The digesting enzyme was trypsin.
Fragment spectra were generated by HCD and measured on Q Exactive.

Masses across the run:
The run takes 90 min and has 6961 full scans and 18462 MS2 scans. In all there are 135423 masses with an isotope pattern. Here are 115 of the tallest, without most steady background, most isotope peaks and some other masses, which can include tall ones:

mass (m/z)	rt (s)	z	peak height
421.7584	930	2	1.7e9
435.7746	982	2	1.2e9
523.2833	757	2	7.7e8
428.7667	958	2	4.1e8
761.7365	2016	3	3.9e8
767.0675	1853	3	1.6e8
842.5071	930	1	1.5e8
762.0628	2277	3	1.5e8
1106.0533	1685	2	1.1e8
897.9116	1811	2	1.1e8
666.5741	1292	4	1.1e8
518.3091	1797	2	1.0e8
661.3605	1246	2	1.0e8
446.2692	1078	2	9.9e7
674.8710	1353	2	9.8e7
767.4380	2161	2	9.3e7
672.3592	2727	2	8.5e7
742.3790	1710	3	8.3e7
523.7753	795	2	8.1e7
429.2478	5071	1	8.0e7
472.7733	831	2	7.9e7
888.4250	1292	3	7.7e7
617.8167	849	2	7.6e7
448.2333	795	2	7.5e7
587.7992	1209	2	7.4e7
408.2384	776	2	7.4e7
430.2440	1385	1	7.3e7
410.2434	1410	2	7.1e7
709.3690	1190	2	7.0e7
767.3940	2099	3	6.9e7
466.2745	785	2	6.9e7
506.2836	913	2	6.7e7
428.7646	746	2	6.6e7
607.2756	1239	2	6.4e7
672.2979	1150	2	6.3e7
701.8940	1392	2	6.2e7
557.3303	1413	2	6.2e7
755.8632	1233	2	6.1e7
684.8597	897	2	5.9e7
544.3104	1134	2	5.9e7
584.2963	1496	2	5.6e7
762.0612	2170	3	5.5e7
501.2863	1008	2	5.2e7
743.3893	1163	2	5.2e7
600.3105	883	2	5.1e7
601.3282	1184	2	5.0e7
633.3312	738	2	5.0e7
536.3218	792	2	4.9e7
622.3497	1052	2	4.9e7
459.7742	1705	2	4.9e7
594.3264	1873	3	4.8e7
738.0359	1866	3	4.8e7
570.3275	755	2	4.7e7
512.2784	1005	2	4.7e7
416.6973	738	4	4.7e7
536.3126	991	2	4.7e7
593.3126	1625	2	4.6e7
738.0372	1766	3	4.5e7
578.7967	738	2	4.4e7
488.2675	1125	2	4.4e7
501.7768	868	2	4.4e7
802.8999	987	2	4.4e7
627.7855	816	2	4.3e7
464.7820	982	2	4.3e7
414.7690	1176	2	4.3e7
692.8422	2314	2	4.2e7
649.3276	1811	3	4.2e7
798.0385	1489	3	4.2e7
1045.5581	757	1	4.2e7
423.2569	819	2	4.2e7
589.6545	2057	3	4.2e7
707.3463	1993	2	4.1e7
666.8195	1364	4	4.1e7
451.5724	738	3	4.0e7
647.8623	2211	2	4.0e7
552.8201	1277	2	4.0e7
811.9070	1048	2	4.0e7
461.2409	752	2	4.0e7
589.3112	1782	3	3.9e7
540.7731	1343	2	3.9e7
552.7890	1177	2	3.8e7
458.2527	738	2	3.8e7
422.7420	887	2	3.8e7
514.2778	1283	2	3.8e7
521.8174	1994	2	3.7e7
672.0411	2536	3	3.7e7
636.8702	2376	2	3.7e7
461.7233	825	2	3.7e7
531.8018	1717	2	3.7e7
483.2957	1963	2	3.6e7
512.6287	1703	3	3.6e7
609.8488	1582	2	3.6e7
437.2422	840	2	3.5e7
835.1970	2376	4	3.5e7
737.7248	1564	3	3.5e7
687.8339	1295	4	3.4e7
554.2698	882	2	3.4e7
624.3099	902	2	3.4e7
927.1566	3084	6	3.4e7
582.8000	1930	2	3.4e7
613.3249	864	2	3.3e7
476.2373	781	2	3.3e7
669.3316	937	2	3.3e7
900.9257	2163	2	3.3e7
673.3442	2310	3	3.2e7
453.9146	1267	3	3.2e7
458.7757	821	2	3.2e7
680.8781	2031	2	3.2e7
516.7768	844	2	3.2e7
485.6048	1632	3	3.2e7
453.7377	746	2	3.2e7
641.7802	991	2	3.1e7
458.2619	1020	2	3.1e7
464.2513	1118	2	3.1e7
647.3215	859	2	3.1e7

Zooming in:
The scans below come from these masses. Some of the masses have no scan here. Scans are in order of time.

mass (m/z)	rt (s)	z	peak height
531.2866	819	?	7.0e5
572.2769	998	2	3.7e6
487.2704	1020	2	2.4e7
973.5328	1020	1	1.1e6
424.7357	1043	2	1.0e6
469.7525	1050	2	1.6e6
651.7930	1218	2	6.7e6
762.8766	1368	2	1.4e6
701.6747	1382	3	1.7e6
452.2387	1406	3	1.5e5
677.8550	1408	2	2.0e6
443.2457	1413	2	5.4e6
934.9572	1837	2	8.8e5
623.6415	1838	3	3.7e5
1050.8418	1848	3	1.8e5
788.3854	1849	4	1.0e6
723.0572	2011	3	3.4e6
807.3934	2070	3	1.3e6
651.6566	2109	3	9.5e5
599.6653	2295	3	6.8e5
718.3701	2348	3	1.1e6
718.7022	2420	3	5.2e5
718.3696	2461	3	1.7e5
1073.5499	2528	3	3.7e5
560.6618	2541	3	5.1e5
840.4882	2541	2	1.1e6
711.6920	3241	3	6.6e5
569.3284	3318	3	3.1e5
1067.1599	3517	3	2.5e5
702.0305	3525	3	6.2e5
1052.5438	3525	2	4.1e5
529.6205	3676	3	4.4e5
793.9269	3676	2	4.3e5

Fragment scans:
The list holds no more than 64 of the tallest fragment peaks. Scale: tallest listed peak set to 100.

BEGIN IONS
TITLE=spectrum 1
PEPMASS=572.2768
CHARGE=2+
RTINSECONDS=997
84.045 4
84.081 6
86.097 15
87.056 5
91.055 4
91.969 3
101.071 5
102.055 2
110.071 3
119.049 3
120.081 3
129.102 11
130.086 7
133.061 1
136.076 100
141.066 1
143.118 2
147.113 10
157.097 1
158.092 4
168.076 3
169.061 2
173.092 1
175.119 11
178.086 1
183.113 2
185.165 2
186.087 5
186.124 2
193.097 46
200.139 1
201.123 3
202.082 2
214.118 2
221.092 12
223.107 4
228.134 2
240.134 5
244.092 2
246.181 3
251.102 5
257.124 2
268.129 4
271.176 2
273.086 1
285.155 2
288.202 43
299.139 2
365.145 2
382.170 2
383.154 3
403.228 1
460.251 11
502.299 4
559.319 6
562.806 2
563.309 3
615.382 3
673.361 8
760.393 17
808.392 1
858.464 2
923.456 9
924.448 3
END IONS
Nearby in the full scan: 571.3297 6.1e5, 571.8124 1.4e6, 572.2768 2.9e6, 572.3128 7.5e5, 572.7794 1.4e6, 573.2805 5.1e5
Peak assignments: immonium Y = 136.08 | a(2) = 193.10 | y(2) = 288.20 | y(7) = 760.39 | immonium L/I = 86.10 | b(2) = 221.09 | y(4) = 460.25 | y(1) = 175.12 | internal VG-CO = 129.10 | y(8) = 923.46 | y(6) = 673.36 | y(5) = 559.32 | immonium N = 87.06 | internal YS = 251.10 | internal YS-CO = 223.11 | y(1)-NH3 = 158.09 | internal NV = 214.12 | internal NV-CO = 186.12 | y(2)-NH3 = 271.18 | internal SN = 202.08 | internal YSN = 365.15 | y(3) = 403.23 | internal VG = 157.10
Candidates, best first:
* GYYSNVGDIR, probability 99%

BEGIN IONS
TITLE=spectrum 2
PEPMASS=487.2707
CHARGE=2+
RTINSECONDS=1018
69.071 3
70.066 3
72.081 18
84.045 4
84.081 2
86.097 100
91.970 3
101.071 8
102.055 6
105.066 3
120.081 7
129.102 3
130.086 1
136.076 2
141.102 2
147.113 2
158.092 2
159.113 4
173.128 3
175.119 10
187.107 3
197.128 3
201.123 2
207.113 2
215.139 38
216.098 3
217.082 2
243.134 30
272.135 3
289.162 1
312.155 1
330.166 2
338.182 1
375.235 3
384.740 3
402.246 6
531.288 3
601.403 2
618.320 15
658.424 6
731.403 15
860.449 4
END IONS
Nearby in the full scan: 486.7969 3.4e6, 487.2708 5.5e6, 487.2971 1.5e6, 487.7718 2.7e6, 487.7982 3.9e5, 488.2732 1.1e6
Peak assignments: immonium L/I = 86.10 | a(2) = 215.14 | b(2) = 243.13 | y(6) = 731.40 | y(5) = 618.32 | y(1) = 175.12 | y(3) = 402.25 | immonium E = 102.06 | y(7) = 860.45 | immonium E-H2O = 84.05 | y(4) = 531.29 | internal IS-CO = 173.13 | y(2)-NH3 = 272.14 | internal IS = 201.12 | internal SE = 217.08 | y(1)-NH3 = 158.09 | internal EIS = 330.17 | internal EIS-H2O = 312.16 | y(2) = 289.16
Candidates, best first:
* IEISELNR, probability 98%

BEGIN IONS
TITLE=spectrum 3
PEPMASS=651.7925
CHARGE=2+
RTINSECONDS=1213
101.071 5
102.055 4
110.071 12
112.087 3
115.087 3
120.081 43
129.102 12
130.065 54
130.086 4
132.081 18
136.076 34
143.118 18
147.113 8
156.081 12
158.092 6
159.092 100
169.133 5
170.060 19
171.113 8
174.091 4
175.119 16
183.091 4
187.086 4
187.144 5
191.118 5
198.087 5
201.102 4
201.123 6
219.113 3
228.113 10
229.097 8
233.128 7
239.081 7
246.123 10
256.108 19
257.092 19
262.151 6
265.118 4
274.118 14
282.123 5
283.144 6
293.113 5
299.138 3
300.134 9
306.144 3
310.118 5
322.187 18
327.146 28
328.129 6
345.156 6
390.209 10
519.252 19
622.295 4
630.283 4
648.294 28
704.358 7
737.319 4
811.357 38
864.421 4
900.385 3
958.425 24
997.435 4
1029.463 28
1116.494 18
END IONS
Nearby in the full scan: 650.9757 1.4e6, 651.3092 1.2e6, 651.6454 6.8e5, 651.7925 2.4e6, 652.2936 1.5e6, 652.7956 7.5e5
Peak assignments: immonium W = 159.09 | immonium F = 120.08 | y(6) = 811.36 | immonium Y = 136.08 | b(3)-H2O = 327.15 | y(5) = 648.29 | y(8) = 1029.46 | y(7) = 958.43 | b(2)-H2O = 256.11 | y(4) = 519.25 | y(9) = 1116.49 | y(1) = 175.12 | b(2) = 274.12 | y(3) = 390.21 | a(2) = 246.12 | y(2) = 262.15 | b(3) = 345.16 | y(1)-NH3 = 158.09 | internal AF-CO = 191.12 | immonium Q = 101.07 | internal YE = 293.11 | immonium E = 102.06 | y(5)-H2O = 630.28 | internal YE-CO = 265.12 | immonium R-NH3 = 112.09 | internal SAF = 306.14 | internal AF = 219.11
Candidates, best first:
* WSAFYEEQSR, probability 99%

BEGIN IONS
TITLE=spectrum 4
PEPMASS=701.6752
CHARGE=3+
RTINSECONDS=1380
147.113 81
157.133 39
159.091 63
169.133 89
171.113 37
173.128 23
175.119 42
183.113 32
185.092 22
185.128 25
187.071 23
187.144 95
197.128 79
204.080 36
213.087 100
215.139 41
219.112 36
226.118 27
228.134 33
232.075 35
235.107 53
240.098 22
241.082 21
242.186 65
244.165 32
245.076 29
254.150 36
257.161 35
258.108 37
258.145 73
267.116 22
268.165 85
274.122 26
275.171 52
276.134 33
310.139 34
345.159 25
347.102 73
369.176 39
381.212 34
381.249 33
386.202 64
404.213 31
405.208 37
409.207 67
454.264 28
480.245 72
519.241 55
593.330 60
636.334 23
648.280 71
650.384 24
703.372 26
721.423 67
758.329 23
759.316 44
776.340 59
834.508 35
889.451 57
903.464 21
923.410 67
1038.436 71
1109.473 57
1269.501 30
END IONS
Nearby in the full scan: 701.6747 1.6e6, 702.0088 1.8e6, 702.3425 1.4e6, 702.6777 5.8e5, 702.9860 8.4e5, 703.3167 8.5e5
Peak assignments: internal PVA = 268.17 | y(1) = 147.11 | y(2)-NH3 = 258.15 | internal C[Carbamidomethyl]AD = 347.10 | internal PDPVA = 480.25 | y(5) = 648.28 | y(8) = 1038.44 | y(7) = 923.41 | b(7) = 721.42 | internal PDPV = 409.21 | b(2) = 242.19 | y(3)-H2O = 386.20 | internal PDPVAL = 593.33 | y(6) = 776.34 | y(9) = 1109.47 | y(4) = 519.24 | y(2) = 275.17 | y(6)-NH3 = 759.32 | b(8) = 834.51 | y(2)-H2O = 257.16 | internal PDP = 310.14 | internal PVAL = 381.25 | y(3) = 404.21 | y(10) = 1269.50 | b(4) = 454.26 | internal ALC[Carbamidomethyl] = 345.16 | b(6) = 650.38 | y(6)-H2O = 758.33
Candidates, best first:
* LKPDPVALC[Carbamidomethyl]ADFQEDEQK, probability 99%

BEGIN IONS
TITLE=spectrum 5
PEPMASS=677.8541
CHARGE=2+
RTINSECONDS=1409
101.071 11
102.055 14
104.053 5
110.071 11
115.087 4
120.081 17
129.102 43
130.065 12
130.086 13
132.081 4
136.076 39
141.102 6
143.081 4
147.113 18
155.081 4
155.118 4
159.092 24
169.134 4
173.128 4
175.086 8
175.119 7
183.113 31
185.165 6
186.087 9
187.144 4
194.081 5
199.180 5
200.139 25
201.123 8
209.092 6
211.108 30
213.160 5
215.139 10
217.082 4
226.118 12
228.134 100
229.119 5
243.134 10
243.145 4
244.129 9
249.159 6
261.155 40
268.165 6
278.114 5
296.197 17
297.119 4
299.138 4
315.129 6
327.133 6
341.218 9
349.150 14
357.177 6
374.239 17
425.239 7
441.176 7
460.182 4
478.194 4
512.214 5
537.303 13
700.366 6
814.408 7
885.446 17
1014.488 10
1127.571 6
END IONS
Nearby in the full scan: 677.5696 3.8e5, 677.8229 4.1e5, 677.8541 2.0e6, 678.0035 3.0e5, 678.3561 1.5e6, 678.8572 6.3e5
Peak assignments: b(2) = 228.13 | y(1)-H2O = 129.10 | y(2) = 261.16 | immonium Y = 136.08 | b(2)-NH3 = 211.11 | a(2) = 200.14 | y(1) = 147.11 | y(3) = 374.24 | y(7) = 885.45 | immonium E = 102.06 | internal ANY = 349.15 | y(1)-NH3 = 130.09 | y(4) = 537.30 | internal LE-CO = 215.14 | y(8) = 1014.49 | internal LE = 243.13 | y(2)-NH3 = 244.13 | internal AN = 186.09 | b(3) = 341.22 | y(6) = 814.41 | internal NYY = 441.18 | y(9) = 1127.57 | y(5) = 700.37 | internal NLE = 357.18 | internal EAN = 315.13 | internal YY = 327.13 | internal ANYY = 512.21 | internal NY = 278.11 | internal YY-CO = 299.14 | internal EANY = 478.19 | internal EAN-H2O = 297.12 | y(2)-H2O = 243.15
Candidates, best first:
* LNLEANYYINK, probability 99%

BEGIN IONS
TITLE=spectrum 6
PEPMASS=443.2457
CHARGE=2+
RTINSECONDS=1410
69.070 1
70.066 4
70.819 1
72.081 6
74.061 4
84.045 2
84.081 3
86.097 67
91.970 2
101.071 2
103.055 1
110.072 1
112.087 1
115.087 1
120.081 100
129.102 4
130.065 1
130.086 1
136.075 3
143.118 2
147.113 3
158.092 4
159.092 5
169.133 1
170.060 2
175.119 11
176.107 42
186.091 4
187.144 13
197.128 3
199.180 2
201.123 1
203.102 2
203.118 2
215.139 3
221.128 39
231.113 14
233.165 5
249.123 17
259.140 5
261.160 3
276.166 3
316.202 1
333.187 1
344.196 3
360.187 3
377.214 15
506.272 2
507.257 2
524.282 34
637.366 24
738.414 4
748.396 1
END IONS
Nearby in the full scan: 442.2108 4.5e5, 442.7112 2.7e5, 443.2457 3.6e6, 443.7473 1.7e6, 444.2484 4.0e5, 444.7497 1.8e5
Peak assignments: immonium F = 120.08 | immonium L/I = 86.10 | a(2) = 221.13 | y(4) = 524.28 | y(5) = 637.37 | b(2) = 249.12 | y(3) = 377.21 | b(2)-H2O = 231.11 | internal TI-CO = 187.14 | y(1) = 175.12 | internal IF-CO = 233.17 | y(2)-NH3 = 259.14 | y(6) = 738.41 | y(1)-NH3 = 158.09 | immonium T = 74.06 | y(2) = 276.17 | internal TI = 215.14 | b(3)-H2O = 344.20 | internal IF = 261.16 | internal TI-H2O = 197.13 | y(3)-NH3 = 360.19 | internal TT = 203.10 | y(4)-H2O = 506.27 | y(4)-NH3 = 507.26 | immonium R-NH3 = 112.09
Candidates, best first:
* FTIFTTR, probability 99%

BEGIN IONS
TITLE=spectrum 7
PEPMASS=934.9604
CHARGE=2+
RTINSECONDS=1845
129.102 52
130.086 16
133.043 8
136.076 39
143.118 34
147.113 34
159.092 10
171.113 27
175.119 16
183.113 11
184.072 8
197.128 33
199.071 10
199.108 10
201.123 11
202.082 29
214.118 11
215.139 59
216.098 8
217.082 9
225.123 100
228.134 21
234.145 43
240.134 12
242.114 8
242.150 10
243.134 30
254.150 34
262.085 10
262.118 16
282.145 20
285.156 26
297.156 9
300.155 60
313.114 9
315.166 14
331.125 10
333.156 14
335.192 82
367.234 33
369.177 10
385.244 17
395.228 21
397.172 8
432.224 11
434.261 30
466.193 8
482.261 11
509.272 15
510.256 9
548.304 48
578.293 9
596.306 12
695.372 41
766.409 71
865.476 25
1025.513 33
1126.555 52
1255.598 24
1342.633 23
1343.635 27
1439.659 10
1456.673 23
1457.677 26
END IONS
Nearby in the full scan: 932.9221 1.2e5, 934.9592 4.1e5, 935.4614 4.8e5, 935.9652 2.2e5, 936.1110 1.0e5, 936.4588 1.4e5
Peak assignments: b(2)-H2O = 225.12 | y(3) = 335.19 | y(7) = 766.41 | b(3) = 300.16 | a(2) = 215.14 | y(1)-H2O = 129.10 | y(10) = 1126.56 | y(5) = 548.30 | y(2) = 234.15 | y(6) = 695.37 | internal LG-CO = 143.12 | y(1) = 147.11 | y(9) = 1025.51 | y(4) = 434.26 | b(2) = 243.13 | internal NS = 202.08 | y(12) iso1 = 1343.64 | internal LG = 171.11 | y(13) iso1 = 1457.68 | internal GLN = 285.16 | y(8) = 865.48 | y(11) = 1255.60 | y(13) = 1456.67 | y(12) = 1342.63 | b(4)-H2O = 395.23 | internal LN = 228.13 | b(3)-H2O = 282.15 | internal FN = 262.12 | y(1)-NH3 = 130.09 | b(5)-H2O = 509.27 | internal AFN = 333.16 | internal LNS = 315.17 | b(6)-H2O = 596.31 | internal VAFN = 432.22 | internal NV = 214.12 | internal VT = 201.12 | internal VT-H2O = 183.11 | internal SE-H2O = 199.07 | internal TC[Carbamidomethyl] = 262.09 | internal NSE = 331.13 | b(5)-NH3 = 510.26 | internal NSE-H2O = 313.11 | internal SE = 217.08 | internal LNS-H2O = 297.16 | internal NS-H2O = 184.07 | immonium C(cam) = 133.04
Candidates, best first:
* ELGLNSETC[Carbamidomethyl]VAFNVTSK, probability 99%

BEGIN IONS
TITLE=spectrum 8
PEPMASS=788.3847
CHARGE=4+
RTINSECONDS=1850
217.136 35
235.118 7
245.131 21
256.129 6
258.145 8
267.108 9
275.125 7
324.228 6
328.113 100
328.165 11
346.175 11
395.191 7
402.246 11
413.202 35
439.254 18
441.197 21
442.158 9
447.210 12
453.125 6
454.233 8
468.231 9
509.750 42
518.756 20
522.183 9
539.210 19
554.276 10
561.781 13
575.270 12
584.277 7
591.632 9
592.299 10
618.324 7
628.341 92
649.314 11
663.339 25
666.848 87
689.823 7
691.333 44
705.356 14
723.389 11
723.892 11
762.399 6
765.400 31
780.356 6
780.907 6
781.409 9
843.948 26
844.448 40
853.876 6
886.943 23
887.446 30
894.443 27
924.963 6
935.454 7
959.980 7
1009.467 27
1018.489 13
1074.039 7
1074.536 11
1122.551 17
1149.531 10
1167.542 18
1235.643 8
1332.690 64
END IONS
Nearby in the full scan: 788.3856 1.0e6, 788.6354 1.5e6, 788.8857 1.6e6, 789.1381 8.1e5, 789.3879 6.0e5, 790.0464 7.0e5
Peak assignments: internal PDD = 328.11 | y(5) = 628.34 | y(11) 2+ = 666.85 | y(11) = 1332.69 | b(6) = 691.33 | b(9)-H2O 2+ = 509.75 | a(2) = 217.14 | y(6) = 765.40 | y(15) 2+ iso1 = 887.45 | y(7) = 894.44 | y(8) = 1009.47 | a(6) = 663.34 | y(15) 2+ = 886.94 | b(2) = 245.13 | internal PDDI = 441.20 | b(9) 2+ = 518.76 | internal PNPDD = 539.21 | internal DIPL = 439.25 | b(10) = 1167.54 | y(9) = 1122.55 | internal PLLDEH = 705.36 | y(9) 2+ = 561.78 | b(9)-H2O = 1018.49 | b(10)-H2O 2+ = 575.27 | internal ATHH = 447.21 | y(12) 2+ iso1 = 723.89 | internal PFT = 346.18 | internal PFT-H2O = 328.17 | y(3) = 402.25 | y(12) 2+ = 723.39 | b(5) = 554.28 | b(10)-H2O = 1149.53 | internal EH = 267.11 | y(13) 2+ iso1 = 781.41 | b(8) 2+ = 468.23 | y(15) 3+ = 591.63 | internal NPDD = 442.16 | internal PEQV = 454.23 | y(10) = 1235.64 | internal HP = 235.12 | internal HH = 275.13 | y(10) 2+ = 618.32 | b(12) 2+ = 689.82 | b(8) = 935.45 | b(10) 2+ = 584.28 | y(13) 2+ = 780.91 | internal IPL = 324.23
Candidates, best first:
* LMATHHPFTMPNPDDIPLLDEHPEQVR, probability 99%

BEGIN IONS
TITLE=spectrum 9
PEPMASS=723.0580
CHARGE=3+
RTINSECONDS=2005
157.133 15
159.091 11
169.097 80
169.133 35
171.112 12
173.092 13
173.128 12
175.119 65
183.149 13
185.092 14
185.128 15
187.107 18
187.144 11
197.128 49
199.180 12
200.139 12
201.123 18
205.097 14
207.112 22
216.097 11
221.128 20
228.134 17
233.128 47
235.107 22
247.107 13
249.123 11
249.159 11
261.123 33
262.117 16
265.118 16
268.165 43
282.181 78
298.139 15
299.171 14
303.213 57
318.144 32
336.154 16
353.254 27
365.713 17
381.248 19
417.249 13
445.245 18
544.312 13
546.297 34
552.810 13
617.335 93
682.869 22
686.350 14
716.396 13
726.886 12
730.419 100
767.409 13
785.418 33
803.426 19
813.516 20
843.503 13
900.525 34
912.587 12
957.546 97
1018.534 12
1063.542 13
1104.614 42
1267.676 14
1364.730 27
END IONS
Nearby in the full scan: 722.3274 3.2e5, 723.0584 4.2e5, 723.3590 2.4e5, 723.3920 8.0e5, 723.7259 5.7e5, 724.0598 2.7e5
Peak assignments: y(6) = 730.42 | y(9) = 957.55 | y(5) = 617.34 | internal PA = 169.10 | internal PAL = 282.18 | y(1) = 175.12 | y(2) = 303.21 | b(2) = 197.13 | internal PY-CO = 233.13 | b(3) = 268.17 | y(10) = 1104.61 | a(2) = 169.13 | y(8) = 900.53 | y(4) = 546.30 | internal PY = 261.12 | b(8)-H2O = 785.42 | internal YTA-H2O = 318.14 | a(4) = 353.25 | y(12) = 1364.73 | y(12) 2+ = 682.87 | b(8) = 803.43 | b(4) = 381.25 | internal PALY = 445.25 | internal GGI = 228.13 | y(6) 2+ = 365.71 | internal FGG = 262.12 | internal YTA = 336.15 | internal YT = 265.12 | internal AL = 185.13 | internal AL-CO = 157.13 | internal FG = 205.10 | internal SP = 185.09 | y(11) = 1267.68 | internal IAN = 299.17 | y(10) 2+ = 552.81 | internal YT-H2O = 247.11 | b(10) = 1063.54 | internal TA = 173.09 | b(5) = 544.31 | y(7) = 843.50 | b(7) = 716.40 | internal GI = 171.11
Candidates, best first:
* VPALYTASPYFGGIIANEKR, probability 98%

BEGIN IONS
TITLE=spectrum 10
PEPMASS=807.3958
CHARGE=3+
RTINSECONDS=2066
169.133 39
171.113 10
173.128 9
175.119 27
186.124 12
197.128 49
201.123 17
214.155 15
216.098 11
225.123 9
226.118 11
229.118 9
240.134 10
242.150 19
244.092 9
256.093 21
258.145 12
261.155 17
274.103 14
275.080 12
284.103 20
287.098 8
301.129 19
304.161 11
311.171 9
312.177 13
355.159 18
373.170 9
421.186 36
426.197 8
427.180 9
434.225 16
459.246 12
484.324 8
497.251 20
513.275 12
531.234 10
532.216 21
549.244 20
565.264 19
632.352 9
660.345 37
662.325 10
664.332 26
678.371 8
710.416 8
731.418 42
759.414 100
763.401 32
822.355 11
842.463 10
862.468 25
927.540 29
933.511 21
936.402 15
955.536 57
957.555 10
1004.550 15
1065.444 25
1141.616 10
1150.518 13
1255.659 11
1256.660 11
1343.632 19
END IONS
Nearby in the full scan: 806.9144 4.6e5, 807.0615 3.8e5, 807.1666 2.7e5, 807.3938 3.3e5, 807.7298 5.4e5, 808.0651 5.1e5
Peak assignments: b(7) = 759.41 | b(9) = 955.54 | a(7) = 731.42 | b(6) = 660.35 | y(3) = 421.19 | a(9) = 927.54 | y(8) = 1065.44 | y(4)-NH3 = 532.22 | y(4) = 549.24 | internal PVWN = 497.25 | y(2) = 261.16 | y(7) = 936.40 | b(5) = 513.28 | b(11) iso1 = 1256.66 | b(11) = 1255.66 | y(6) = 822.36 | b(10) = 1141.62 | y(5) = 662.33 | y(4)-H2O = 531.23 | a(6) = 632.35
Candidates, best first:
* RGVEAFVPVWNVENC[Carbamidomethyl]IQC[Carbamidomethyl]NK at M+1, probability 98%

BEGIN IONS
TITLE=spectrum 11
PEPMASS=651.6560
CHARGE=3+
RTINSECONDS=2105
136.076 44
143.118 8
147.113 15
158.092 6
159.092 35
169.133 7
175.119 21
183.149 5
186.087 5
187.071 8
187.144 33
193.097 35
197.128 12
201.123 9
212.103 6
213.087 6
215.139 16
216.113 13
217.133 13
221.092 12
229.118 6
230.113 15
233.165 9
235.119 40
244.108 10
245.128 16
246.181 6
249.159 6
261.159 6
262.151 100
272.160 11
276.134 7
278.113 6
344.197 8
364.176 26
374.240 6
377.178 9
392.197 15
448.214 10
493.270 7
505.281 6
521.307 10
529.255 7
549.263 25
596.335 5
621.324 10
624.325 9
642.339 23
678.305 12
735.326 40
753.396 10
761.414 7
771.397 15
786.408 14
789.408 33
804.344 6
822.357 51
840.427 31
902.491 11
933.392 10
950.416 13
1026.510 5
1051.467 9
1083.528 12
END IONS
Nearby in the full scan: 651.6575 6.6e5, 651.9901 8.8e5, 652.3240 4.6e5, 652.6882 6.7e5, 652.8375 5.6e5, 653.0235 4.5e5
Peak assignments: y(2) = 262.15 | y(8) = 822.36 | b(2) = 235.12 | y(7) = 735.33 | internal LT-CO = 187.14 | b(6) = 789.41 | b(3)-H2O = 364.18 | y(5) = 549.26 | b(5) = 642.34 | y(1) = 175.12 | internal LT = 215.14 | internal PF = 245.13 | b(6)-H2O = 771.40 | internal TQ = 230.11 | internal PFF = 392.20 | y(9) = 950.42 | internal PF-CO = 217.13 | internal LT-H2O = 197.13 | y(6) = 678.31 | b(7) = 902.49 | y(4) = 448.21 | y(9)-NH3 = 933.39 | internal FI-CO = 233.17 | y(3) = 377.18 | b(5)-H2O = 624.33 | y(10) = 1051.47 | internal GE = 187.07 | b(4) = 529.26 | a(6) = 761.41 | b(8)-H2O 2+ = 493.27 | internal FI = 261.16 | internal PFFI = 505.28 | y(1)-NH3 = 158.09 | y(8)-H2O = 804.34 | internal TQ-H2O = 212.10
Candidates, best first:
* HPFFIFLTQSGETADSR, probability 99%

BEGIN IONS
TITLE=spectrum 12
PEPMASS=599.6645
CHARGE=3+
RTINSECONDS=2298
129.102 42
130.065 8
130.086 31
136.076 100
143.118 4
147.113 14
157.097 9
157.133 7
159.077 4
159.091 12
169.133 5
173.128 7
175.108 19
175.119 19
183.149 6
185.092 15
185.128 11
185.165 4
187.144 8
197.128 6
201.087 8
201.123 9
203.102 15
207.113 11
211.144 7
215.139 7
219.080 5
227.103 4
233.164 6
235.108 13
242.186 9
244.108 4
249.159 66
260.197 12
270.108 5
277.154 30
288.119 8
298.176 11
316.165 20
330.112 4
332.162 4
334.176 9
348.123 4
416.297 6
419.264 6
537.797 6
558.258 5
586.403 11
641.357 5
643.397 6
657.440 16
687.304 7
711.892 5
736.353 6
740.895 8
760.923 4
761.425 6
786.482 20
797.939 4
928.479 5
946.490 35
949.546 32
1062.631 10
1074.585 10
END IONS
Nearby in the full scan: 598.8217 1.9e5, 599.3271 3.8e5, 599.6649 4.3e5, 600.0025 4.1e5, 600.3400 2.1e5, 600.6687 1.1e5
Peak assignments: b(9)-CH4SO = 946.49 | y(7) = 786.48 | a(2) = 175.11 | y(1) = 175.12 | y(6) = 657.44 | b(2)-H2O = 185.09 | b(2) = 203.10 | y(5) = 586.40 | b(3)-H2O = 298.18 | y(13) 2+ = 740.90 | y(3) = 416.30
Candidates, best first:
* TTLAESM[Oxidation]LFEAGIIKR at M+1, probability 90%

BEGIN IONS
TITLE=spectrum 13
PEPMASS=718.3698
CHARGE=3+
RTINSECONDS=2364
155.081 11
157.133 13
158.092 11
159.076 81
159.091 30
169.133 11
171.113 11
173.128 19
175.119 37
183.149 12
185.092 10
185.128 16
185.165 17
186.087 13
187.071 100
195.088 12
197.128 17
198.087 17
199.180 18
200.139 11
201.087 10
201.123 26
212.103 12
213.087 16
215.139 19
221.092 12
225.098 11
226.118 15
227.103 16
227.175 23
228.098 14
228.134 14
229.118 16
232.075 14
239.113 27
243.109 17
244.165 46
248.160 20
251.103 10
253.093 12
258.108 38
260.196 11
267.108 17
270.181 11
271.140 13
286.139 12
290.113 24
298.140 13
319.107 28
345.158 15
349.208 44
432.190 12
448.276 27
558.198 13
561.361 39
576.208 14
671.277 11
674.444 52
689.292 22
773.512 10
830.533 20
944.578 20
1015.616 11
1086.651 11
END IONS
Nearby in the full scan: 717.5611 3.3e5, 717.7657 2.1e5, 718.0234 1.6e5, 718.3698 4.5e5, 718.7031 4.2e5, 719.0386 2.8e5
Peak assignments: b(2) = 187.07 | a(2) = 159.08 | y(6) = 674.44 | y(3) = 349.21 | y(5) = 561.36 | b(3) = 258.11 | internal ASC[Carbamidomethyl] = 319.11 | y(4) = 448.28 | internal VT = 201.12 | internal IL = 227.18 | b(7) = 689.29 | y(9) = 944.58 | y(8) = 830.53 | y(2) = 248.16 | internal VT-CO = 173.13 | internal IL-CO = 199.18 | internal ANG = 243.11 | internal AI = 185.13 | internal C[Carbamidomethyl]AI = 345.16 | internal C[Carbamidomethyl]A = 232.08 | b(6) = 576.21 | b(6)-H2O = 558.20 | internal AN = 186.09 | internal NGV = 271.14 | internal AI-CO = 157.13 | internal SC[Carbamidomethyl]AI = 432.19 | internal YG = 221.09 | y(10) = 1015.62 | internal GVI = 270.18 | b(7)-H2O = 671.28 | y(11) = 1086.65 | internal AN-CO = 158.09 | y(7) = 773.51
Candidates, best first:
* DAASC[Carbamidomethyl]AIYGSAAANGVILVTTK, probability 99%

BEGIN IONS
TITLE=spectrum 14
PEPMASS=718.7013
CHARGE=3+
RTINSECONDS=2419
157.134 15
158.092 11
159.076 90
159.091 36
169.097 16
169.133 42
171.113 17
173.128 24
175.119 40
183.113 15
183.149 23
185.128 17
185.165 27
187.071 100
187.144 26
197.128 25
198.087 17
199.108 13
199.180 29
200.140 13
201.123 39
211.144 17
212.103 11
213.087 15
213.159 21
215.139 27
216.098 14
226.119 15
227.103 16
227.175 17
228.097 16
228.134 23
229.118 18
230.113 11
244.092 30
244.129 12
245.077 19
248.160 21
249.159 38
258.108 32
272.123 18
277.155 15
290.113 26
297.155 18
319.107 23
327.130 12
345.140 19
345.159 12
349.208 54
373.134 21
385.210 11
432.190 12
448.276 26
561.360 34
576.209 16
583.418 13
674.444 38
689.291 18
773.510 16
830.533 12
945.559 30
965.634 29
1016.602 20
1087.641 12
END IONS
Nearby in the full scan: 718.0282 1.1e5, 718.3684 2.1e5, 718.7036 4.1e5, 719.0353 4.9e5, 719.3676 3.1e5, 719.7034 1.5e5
Relative to scan 13, the neutral mass is about 0.99 Da heavier. Shared peaks include that scan's b(7), y(2), y(3), y(4), y(5), y(6), y(7) and y(8). Shifted by that mass: that scan's y(9) to 945.56, y(10) to 1016.60, y(11) to 1087.64.
Peak assignments: b(2) = 187.07 | a(2) = 159.08 | y(3) = 349.21 | y(6) = 674.44 | y(5) = 561.36 | b(3) = 258.11 | internal AN[Deamidated]G = 244.09 | y(9) = 945.56 | y(4) = 448.28 | internal ASC[Carbamidomethyl] = 319.11 | y(2) = 248.16 | y(10) = 1016.60 | b(4) = 345.14 | internal N[Deamidated]GV = 272.12 | b(7) = 689.29 | internal GSA-H2O = 198.09 | b(6) = 576.21 | y(7) = 773.51 | internal GSA = 216.10 | y(8) = 830.53 | y(11) = 1087.64 | b(4)-H2O = 327.13 | internal C[Carbamidomethyl]AI = 345.16 | internal SC[Carbamidomethyl]AI = 432.19 | a(3) = 230.11 | internal N[Deamidated]GVI = 385.21
Candidates, best first:
* DAASC[Carbamidomethyl]AIYGSAAAN[Deamidated]GVILVTTK, probability 99%

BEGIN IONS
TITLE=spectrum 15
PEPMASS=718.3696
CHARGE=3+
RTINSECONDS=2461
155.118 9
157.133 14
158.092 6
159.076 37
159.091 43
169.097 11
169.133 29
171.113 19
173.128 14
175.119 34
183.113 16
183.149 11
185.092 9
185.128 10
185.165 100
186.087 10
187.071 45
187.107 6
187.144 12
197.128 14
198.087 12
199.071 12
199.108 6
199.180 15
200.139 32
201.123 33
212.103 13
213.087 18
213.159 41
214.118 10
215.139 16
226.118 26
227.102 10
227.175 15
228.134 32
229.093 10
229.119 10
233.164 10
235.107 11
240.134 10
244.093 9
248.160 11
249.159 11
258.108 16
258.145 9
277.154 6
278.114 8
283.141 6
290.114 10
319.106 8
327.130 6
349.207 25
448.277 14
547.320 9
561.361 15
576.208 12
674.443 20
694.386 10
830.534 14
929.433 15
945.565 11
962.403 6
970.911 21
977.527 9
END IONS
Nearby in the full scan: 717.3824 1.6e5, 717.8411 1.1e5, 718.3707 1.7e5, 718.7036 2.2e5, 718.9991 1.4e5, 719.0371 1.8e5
The same precursor as scan 13, but 2 min later. The peaks in common include scan 13's b(3), b(6), y(2), y(3), y(4), y(5), y(6) and y(8).
Peak assignments: b(2) = 187.07 | a(2) = 159.08 | y(3) = 349.21 | y(6) = 674.44 | b(3) = 258.11 | y(5) = 561.36 | y(8) = 830.53 | y(4) = 448.28 | b(6) = 576.21 | y(2) = 248.16 | internal AAA = 214.12 | internal ASC[Carbamidomethyl] = 319.11 | b(4)-H2O = 327.13
Candidates, best first:
* DAASC[Carbamidomethyl]AIYGSAAANGVILVTTK, probability 90%

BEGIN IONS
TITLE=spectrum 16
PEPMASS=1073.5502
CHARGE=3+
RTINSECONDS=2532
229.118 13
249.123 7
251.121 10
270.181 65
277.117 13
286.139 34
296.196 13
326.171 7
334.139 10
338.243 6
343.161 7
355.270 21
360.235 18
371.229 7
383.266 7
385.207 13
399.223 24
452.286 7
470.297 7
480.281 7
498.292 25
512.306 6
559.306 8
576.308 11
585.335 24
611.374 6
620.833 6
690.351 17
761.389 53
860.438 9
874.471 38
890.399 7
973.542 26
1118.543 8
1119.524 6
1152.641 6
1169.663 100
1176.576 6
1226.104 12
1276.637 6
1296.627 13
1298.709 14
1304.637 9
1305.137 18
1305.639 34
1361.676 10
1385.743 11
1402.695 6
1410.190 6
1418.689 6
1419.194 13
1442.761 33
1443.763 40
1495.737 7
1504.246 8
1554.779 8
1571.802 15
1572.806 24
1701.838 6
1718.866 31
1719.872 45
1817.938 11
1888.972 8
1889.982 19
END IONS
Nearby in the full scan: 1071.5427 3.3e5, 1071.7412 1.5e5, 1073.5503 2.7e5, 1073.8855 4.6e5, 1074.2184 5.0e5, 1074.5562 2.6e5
Peak assignments: y(11) = 1169.66 | b(3) = 270.18 | y(7) = 761.39 | y(16) iso1 = 1719.87 | y(14) iso1 = 1443.76 | y(8) = 874.47 | y(25) 2+ iso2 = 1305.64 | internal GID = 286.14 | y(14) = 1442.76 | y(16) = 1718.87 | y(9) = 973.54 | b(5) = 498.29 | y(15) iso1 = 1572.81 | y(11) 2+ = 585.34 | internal IGID = 399.22 | a(4) = 355.27 | y(18) iso1 = 1889.98 | y(25) 2+ iso1 = 1305.14 | y(3) = 360.24 | y(6) = 690.35 | y(15) = 1571.80 | y(12) = 1298.71 | y(27) 2+ iso1 = 1419.19 | internal ID = 229.12 | internal FE = 277.12 | internal PVV = 296.20 | y(5) = 576.31 | y(17) = 1817.94 | y(13) = 1385.74 | internal FEG = 334.14 | y(25) 2+ = 1304.64 | y(18) = 1888.97 | y(15)-NH3 = 1554.78 | a(5) = 470.30 | internal FE-CO = 249.12 | b(4) = 383.27 | internal EPV = 326.17 | b(5)-H2O = 480.28 | y(27) 2+ = 1418.69 | b(6) = 611.37 | y(11)-NH3 = 1152.64 | y(27)-NH3 2+ = 1410.19 | y(16)-NH3 = 1701.84
Candidates, best first:
* VIGIDLGTTNSC[Carbamidomethyl]VAVFEGSEPVVIANSEGKR, probability 99%

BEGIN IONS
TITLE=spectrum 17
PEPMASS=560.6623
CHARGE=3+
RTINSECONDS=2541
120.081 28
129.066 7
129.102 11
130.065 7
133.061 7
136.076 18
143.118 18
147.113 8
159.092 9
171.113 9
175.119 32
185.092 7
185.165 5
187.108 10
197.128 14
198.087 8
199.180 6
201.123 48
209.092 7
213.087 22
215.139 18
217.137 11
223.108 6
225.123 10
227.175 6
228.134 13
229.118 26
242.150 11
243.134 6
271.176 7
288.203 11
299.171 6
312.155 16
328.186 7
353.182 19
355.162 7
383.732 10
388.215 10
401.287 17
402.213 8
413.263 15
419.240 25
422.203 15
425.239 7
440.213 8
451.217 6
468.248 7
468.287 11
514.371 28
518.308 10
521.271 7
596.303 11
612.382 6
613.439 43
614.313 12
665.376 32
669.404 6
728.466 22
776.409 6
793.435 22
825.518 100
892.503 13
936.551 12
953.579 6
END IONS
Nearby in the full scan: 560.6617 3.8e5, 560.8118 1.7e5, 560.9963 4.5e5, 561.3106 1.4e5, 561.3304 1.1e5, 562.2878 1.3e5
Peak assignments: y(7) = 825.52 | y(5) = 613.44 | y(1) = 175.12 | y(4) = 514.37 | internal PD = 213.09 | y(6) = 728.47 | b(3)-H2O = 353.18 | a(2) = 215.14 | internal GI-CO = 143.12 | y(3) = 401.29 | internal PDV = 312.16 | y(7) 2+ = 413.26 | y(8)-NH3 = 936.55 | b(6) = 614.31 | b(6)-H2O = 596.30 | y(8)-H2O 2+ = 468.29 | y(2) = 288.20 | internal LQ = 242.15 | internal SV = 187.11 | b(2)-H2O = 225.12 | internal GI = 171.11 | b(4)-H2O = 440.21 | internal PD-CO = 185.09 | y(2)-NH3 = 271.18 | internal PDVL = 425.24 | internal DVL = 328.19 | internal LI-CO = 199.18 | b(2) = 243.13 | y(8) = 953.58 | internal LI = 227.18 | internal GIQ = 299.17
Candidates, best first:
* ELQSVGIQPDVLILR, probability 99%

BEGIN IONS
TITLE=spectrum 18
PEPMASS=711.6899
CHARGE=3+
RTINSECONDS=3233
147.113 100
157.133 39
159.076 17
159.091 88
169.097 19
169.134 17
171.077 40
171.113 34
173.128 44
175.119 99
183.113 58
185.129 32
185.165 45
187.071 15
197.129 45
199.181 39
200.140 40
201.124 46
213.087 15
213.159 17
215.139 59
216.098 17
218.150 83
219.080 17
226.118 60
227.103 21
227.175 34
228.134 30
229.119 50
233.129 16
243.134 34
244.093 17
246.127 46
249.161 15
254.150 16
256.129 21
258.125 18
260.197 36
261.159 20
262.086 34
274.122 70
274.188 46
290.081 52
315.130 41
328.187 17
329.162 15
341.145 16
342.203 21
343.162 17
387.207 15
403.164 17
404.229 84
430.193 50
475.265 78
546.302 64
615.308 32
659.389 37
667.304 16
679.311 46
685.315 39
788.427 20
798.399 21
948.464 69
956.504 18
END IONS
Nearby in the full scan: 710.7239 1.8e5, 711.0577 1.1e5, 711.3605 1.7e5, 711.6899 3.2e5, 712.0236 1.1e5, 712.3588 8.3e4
Peak assignments: y(1) = 147.11 | immonium W = 159.09 | y(3) = 404.23 | y(2) = 218.15 | y(4) = 475.27 | internal IC[Carbamidomethyl] = 274.12 | y(8) = 948.46 | y(5) = 546.30 | b(2)-H2O = 226.12 | internal EI-CO = 215.14 | internal C[Carbamidomethyl]E = 290.08 | b(4) = 430.19 | internal IC[Carbamidomethyl]-CO = 246.13 | y(2)-NH3 = 201.12 | y(2)-H2O = 200.14 | b(3)-H2O 2+ = 171.08 | internal LI-CO = 199.18 | b(7) = 685.32 | internal IA-CO = 157.13 | y(6) = 659.39 | internal EI = 243.13 | internal LI = 227.18 | internal C[Carbamidomethyl]E-CO = 262.09 | internal IA = 185.13 | internal PAS = 256.13 | b(8) = 798.40 | b(2)-NH3 = 227.10 | y(7) = 788.43 | internal AP = 169.10 | internal AW = 258.13 | internal IC[Carbamidomethyl]E = 403.16 | internal AS = 159.08 | b(7) 2+ = 343.16 | b(3)-H2O = 341.15 | b(7)-H2O = 667.30 | y(3)-NH3 = 387.21 | internal DA = 187.07 | internal AAW = 329.16
Candidates, best first:
* DKDAPASIC[Carbamidomethyl]LIC[Carbamidomethyl]EIAAWAK at M+1, probability 99%

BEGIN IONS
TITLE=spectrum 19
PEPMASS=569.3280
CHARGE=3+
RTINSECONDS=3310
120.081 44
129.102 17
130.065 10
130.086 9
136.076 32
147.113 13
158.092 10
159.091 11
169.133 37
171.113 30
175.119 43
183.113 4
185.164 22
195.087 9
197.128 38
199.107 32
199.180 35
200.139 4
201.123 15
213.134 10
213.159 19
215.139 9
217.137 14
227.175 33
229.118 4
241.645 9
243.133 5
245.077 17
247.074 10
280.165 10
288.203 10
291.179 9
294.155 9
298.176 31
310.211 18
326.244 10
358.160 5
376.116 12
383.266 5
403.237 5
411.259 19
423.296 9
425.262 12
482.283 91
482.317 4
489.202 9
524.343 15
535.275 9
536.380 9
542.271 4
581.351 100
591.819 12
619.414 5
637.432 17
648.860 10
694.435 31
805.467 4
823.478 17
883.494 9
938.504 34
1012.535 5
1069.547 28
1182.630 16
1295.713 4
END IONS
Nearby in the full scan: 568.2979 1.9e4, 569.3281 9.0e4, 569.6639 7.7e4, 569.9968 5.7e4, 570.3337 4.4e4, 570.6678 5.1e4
Peak assignments: immonium F = 120.08 | y(1) = 175.12 | internal IPS = 298.18 | y(9) = 1069.55 | a(2) = 185.16 | b(2) = 213.16 | b(3) = 310.21 | b(6) = 637.43 | y(10) = 1182.63 | b(5) = 524.34 | y(10) 2+ = 591.82 | internal IPS-H2O = 280.17 | y(1)-NH3 = 158.09 | y(9) 2+ = 535.28 | b(4) = 423.30 | b(6)-H2O = 619.41
Candidates, best first:
* VLPLTITSDFIPSFR, probability 40%

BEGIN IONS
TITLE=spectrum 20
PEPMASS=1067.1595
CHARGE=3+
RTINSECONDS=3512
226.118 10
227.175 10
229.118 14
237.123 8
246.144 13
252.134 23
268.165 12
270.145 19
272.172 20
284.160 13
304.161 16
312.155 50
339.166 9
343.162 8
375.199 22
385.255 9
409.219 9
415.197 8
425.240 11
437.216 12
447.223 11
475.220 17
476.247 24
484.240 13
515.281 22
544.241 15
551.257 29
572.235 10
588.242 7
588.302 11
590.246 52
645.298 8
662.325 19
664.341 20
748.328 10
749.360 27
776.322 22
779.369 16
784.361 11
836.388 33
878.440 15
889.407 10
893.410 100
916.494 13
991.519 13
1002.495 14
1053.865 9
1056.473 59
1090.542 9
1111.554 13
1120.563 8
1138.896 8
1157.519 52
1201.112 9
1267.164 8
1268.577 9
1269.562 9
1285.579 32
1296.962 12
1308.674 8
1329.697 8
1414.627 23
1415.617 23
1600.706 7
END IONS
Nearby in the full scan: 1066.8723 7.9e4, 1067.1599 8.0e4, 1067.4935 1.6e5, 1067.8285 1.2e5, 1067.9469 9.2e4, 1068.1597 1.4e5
Peak assignments: y(8) = 893.41 | y(9) = 1056.47 | internal PDVYD = 590.25 | y(10) = 1157.52 | internal PDV = 312.16 | y(7) = 836.39 | y(11) = 1285.58 | y(6) = 749.36 | y(4) = 476.25 | y(12) = 1414.63 | internal PDVYDW = 776.32 | y(3) = 375.20 | y(5) = 662.33 | internal PDVY = 475.22 | y(2) = 304.16 | b(8) = 1002.50 | internal PVATD = 484.24 | internal PVA = 268.17 | internal LPDV = 425.24 | b(2) = 227.18 | y(5)-NH3 = 645.30 | y(13) = 1600.71
Candidates, best first:
* LLPDVYDWPVATDNWEQTYGSSWTAER, probability 99%

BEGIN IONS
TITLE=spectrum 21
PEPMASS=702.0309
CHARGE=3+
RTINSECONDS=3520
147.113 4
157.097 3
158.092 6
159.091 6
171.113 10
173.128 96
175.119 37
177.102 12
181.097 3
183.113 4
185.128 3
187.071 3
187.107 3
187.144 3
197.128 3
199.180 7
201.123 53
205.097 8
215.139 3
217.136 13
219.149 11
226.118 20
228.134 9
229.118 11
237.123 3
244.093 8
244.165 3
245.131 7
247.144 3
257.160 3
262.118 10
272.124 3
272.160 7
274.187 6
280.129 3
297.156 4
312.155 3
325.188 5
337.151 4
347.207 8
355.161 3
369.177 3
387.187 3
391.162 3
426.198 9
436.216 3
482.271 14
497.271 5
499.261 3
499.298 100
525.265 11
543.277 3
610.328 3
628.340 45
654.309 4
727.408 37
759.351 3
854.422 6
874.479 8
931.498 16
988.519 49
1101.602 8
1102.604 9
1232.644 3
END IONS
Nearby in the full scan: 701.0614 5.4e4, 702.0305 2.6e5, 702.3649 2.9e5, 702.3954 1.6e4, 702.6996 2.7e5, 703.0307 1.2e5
Peak assignments: y(4) = 499.30 | a(2) = 173.13 | b(2) = 201.12 | y(9) = 988.52 | y(5) = 628.34 | y(1) = 175.12 | y(6) = 727.41 | internal PQ = 226.12 | y(8) = 931.50 | y(4)-NH3 = 482.27 | internal IM-CO = 217.14 | internal GF-CO = 177.10 | internal FV-CO = 219.15 | b(6)-H2O = 525.27 | internal VE = 229.12 | internal LG = 171.11 | internal GGF = 262.12 | y(10) iso1 = 1102.60 | internal QV = 228.13 | b(5)-H2O = 426.20 | internal GF = 205.10 | y(7) = 874.48 | y(10) = 1101.60 | internal ADG = 244.09 | b(3) = 272.16 | internal IM = 245.13 | y(1)-NH3 = 158.09 | y(2) = 274.19 | b(9)-H2O = 854.42 | internal PQV = 325.19 | b(7)-H2O = 654.31 | b(2)-H2O = 183.11 | internal EPQ-H2O = 337.15 | y(5)-H2O = 610.33 | internal DGV = 272.12 | b(6) = 543.28 | y(11) = 1232.64 | internal EPQ = 355.16 | a(3) = 244.17 | y(2)-NH3 = 257.16 | b(8) = 759.35 | internal LA = 185.13 | internal AD = 187.07 | b(4) = 387.19 | internal GV = 157.10 | internal FV = 247.14 | b(4)-H2O = 369.18
Candidates, best first:
* SLADGVESIMLGGFVEPQVR, probability 99%

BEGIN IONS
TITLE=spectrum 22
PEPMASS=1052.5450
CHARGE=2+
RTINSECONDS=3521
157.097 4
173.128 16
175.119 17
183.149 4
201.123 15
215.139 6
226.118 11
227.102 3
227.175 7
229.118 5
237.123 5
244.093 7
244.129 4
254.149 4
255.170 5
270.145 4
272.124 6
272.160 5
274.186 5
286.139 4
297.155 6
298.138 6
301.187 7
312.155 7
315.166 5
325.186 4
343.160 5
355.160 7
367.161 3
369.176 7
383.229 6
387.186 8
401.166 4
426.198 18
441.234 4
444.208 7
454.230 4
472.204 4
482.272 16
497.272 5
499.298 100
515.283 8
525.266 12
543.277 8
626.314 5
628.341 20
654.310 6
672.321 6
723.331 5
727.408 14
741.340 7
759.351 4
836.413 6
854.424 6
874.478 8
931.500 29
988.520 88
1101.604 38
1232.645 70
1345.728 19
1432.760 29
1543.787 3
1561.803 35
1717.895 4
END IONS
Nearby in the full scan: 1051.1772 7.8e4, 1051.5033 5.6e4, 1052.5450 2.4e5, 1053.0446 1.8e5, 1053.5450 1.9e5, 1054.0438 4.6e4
The same neutral mass as scan 21, in a different charge state and at about the same time. Shared peaks include scan 21's y(4), y(5), y(6), y(7), y(8), y(9), y(10) and y(11).
Peak assignments: y(4) = 499.30 | y(9) = 988.52 | y(11) = 1232.65 | y(10) = 1101.60 | y(14) = 1561.80 | y(13) = 1432.76 | y(8) = 931.50 | y(5) = 628.34 | y(12) = 1345.73 | b(5)-H2O = 426.20 | y(1) = 175.12 | a(2) = 173.13 | y(4)-NH3 = 482.27 | b(2) = 201.12 | y(6) = 727.41 | b(6)-H2O = 525.27 | internal PQ = 226.12 | a(6) = 515.28 | b(6) = 543.28 | y(7) = 874.48 | b(4) = 387.19 | internal ADG = 244.09 | b(8)-H2O = 741.34 | b(4)-H2O = 369.18 | b(5) = 444.21 | internal EPQ = 355.16 | internal DGV = 272.12 | b(7)-H2O = 654.31 | b(7) = 672.32 | b(9)-H2O = 854.42 | b(3) = 272.16 | internal ADGV = 343.16 | internal VE = 229.12 | y(2) = 274.19 | internal DGVE = 401.17 | y(16) = 1717.90 | internal PQV = 325.19 | internal GV = 157.10 | b(3)-H2O = 254.15 | b(8) = 759.35 | internal GVE = 286.14 | internal VEPQ = 454.23 | internal EP = 227.10 | y(14)-H2O = 1543.79
Candidates, best first:
* SLADGVESIMLGGFVEPQVR, probability 99%

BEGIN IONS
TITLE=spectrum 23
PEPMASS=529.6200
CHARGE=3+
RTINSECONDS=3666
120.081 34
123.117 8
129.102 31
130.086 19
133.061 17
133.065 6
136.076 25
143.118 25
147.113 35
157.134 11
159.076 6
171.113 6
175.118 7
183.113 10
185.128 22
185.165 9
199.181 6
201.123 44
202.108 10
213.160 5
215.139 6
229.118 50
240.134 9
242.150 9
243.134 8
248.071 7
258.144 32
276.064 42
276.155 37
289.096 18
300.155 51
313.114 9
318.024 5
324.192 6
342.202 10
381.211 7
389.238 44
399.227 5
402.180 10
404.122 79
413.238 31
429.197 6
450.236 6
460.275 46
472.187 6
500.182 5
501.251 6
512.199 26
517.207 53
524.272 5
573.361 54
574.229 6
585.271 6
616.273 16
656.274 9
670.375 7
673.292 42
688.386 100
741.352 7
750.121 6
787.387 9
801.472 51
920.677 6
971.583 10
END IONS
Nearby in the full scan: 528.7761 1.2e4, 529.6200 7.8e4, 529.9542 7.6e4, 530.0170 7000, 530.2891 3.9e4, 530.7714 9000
Peak assignments: y(6) = 688.39 | b(3) = 404.12 | y(5) = 573.36 | b(4) = 517.21 | y(7) = 801.47 | internal DLA = 300.16 | internal LD = 229.12 | y(4) = 460.28 | y(3) = 389.24 | internal LD-CO = 201.12 | b(6) = 673.29 | b(2) = 276.06 | y(2) = 276.16 | y(1) = 147.11 | y(2)-H2O = 258.14 | internal LDLA = 413.24 | y(1)-H2O = 129.10 | internal GL-CO = 143.12 | internal LA = 185.13 | y(1)-NH3 = 130.09 | internal C[Carbamidomethyl]Q = 289.10 | b(5) = 616.27 | internal LA-CO = 157.13 | internal LLD = 342.20 | internal C[Carbamidomethyl]QL = 402.18 | y(9) = 971.58 | internal LV-CO = 185.17 | internal QL = 242.15 | b(6)-NH3 = 656.27 | internal LE = 243.13 | a(2) = 248.07 | y(6)-H2O = 670.38 | internal LE-CO = 215.14 | internal C[Carbamidomethyl]QLV = 501.25 | internal GL = 171.11 | internal LV = 213.16 | b(4)-NH3 = 500.18
Candidates, best first:
* DC[Carbamidomethyl]QLVGLLDLALEK, probability 99%

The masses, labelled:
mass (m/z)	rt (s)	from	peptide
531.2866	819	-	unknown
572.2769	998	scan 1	GYYSNVGDIR
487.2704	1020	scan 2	IEISELNR
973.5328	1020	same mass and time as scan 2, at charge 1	IEISELNR
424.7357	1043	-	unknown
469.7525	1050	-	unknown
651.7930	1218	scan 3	WSAFYEEQSR
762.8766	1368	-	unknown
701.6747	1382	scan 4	LKPDPVALC[Carbamidomethyl]ADFQEDEQK
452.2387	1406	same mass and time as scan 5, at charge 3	LNLEANYYINK
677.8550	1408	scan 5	LNLEANYYINK
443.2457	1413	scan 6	FTIFTTR
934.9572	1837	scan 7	ELGLNSETC[Carbamidomethyl]VAFNVTSK
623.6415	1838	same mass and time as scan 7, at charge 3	ELGLNSETC[Carbamidomethyl]VAFNVTSK
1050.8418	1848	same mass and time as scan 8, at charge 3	LMATHHPFTMPNPDDIPLLDEHPEQVR
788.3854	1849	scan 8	LMATHHPFTMPNPDDIPLLDEHPEQVR
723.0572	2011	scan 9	VPALYTASPYFGGIIANEKR
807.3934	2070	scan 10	RGVEAFVPVWNVENC[Carbamidomethyl]IQC[Carbamidomethyl]NK at M+1
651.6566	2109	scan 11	HPFFIFLTQSGETADSR
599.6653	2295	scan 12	TTLAESM[Oxidation]LFEAGIIKR at M+1
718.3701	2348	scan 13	DAASC[Carbamidomethyl]AIYGSAAANGVILVTTK
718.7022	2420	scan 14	DAASC[Carbamidomethyl]AIYGSAAAN[Deamidated]GVILVTTK
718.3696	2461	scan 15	DAASC[Carbamidomethyl]AIYGSAAANGVILVTTK
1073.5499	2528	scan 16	VIGIDLGTTNSC[Carbamidomethyl]VAVFEGSEPVVIANSEGKR
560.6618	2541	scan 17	ELQSVGIQPDVLILR
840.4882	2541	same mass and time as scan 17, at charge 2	ELQSVGIQPDVLILR
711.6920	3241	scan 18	DKDAPASIC[Carbamidomethyl]LIC[Carbamidomethyl]EIAAWAK at M+1
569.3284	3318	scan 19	VLPLTITSDFIPSFR (only a guess)
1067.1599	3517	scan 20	LLPDVYDWPVATDNWEQTYGSSWTAER
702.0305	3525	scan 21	SLADGVESIMLGGFVEPQVR
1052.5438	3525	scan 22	SLADGVESIMLGGFVEPQVR
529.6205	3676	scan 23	DC[Carbamidomethyl]QLVGLLDLALEK
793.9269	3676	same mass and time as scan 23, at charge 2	DC[Carbamidomethyl]QLVGLLDLALEK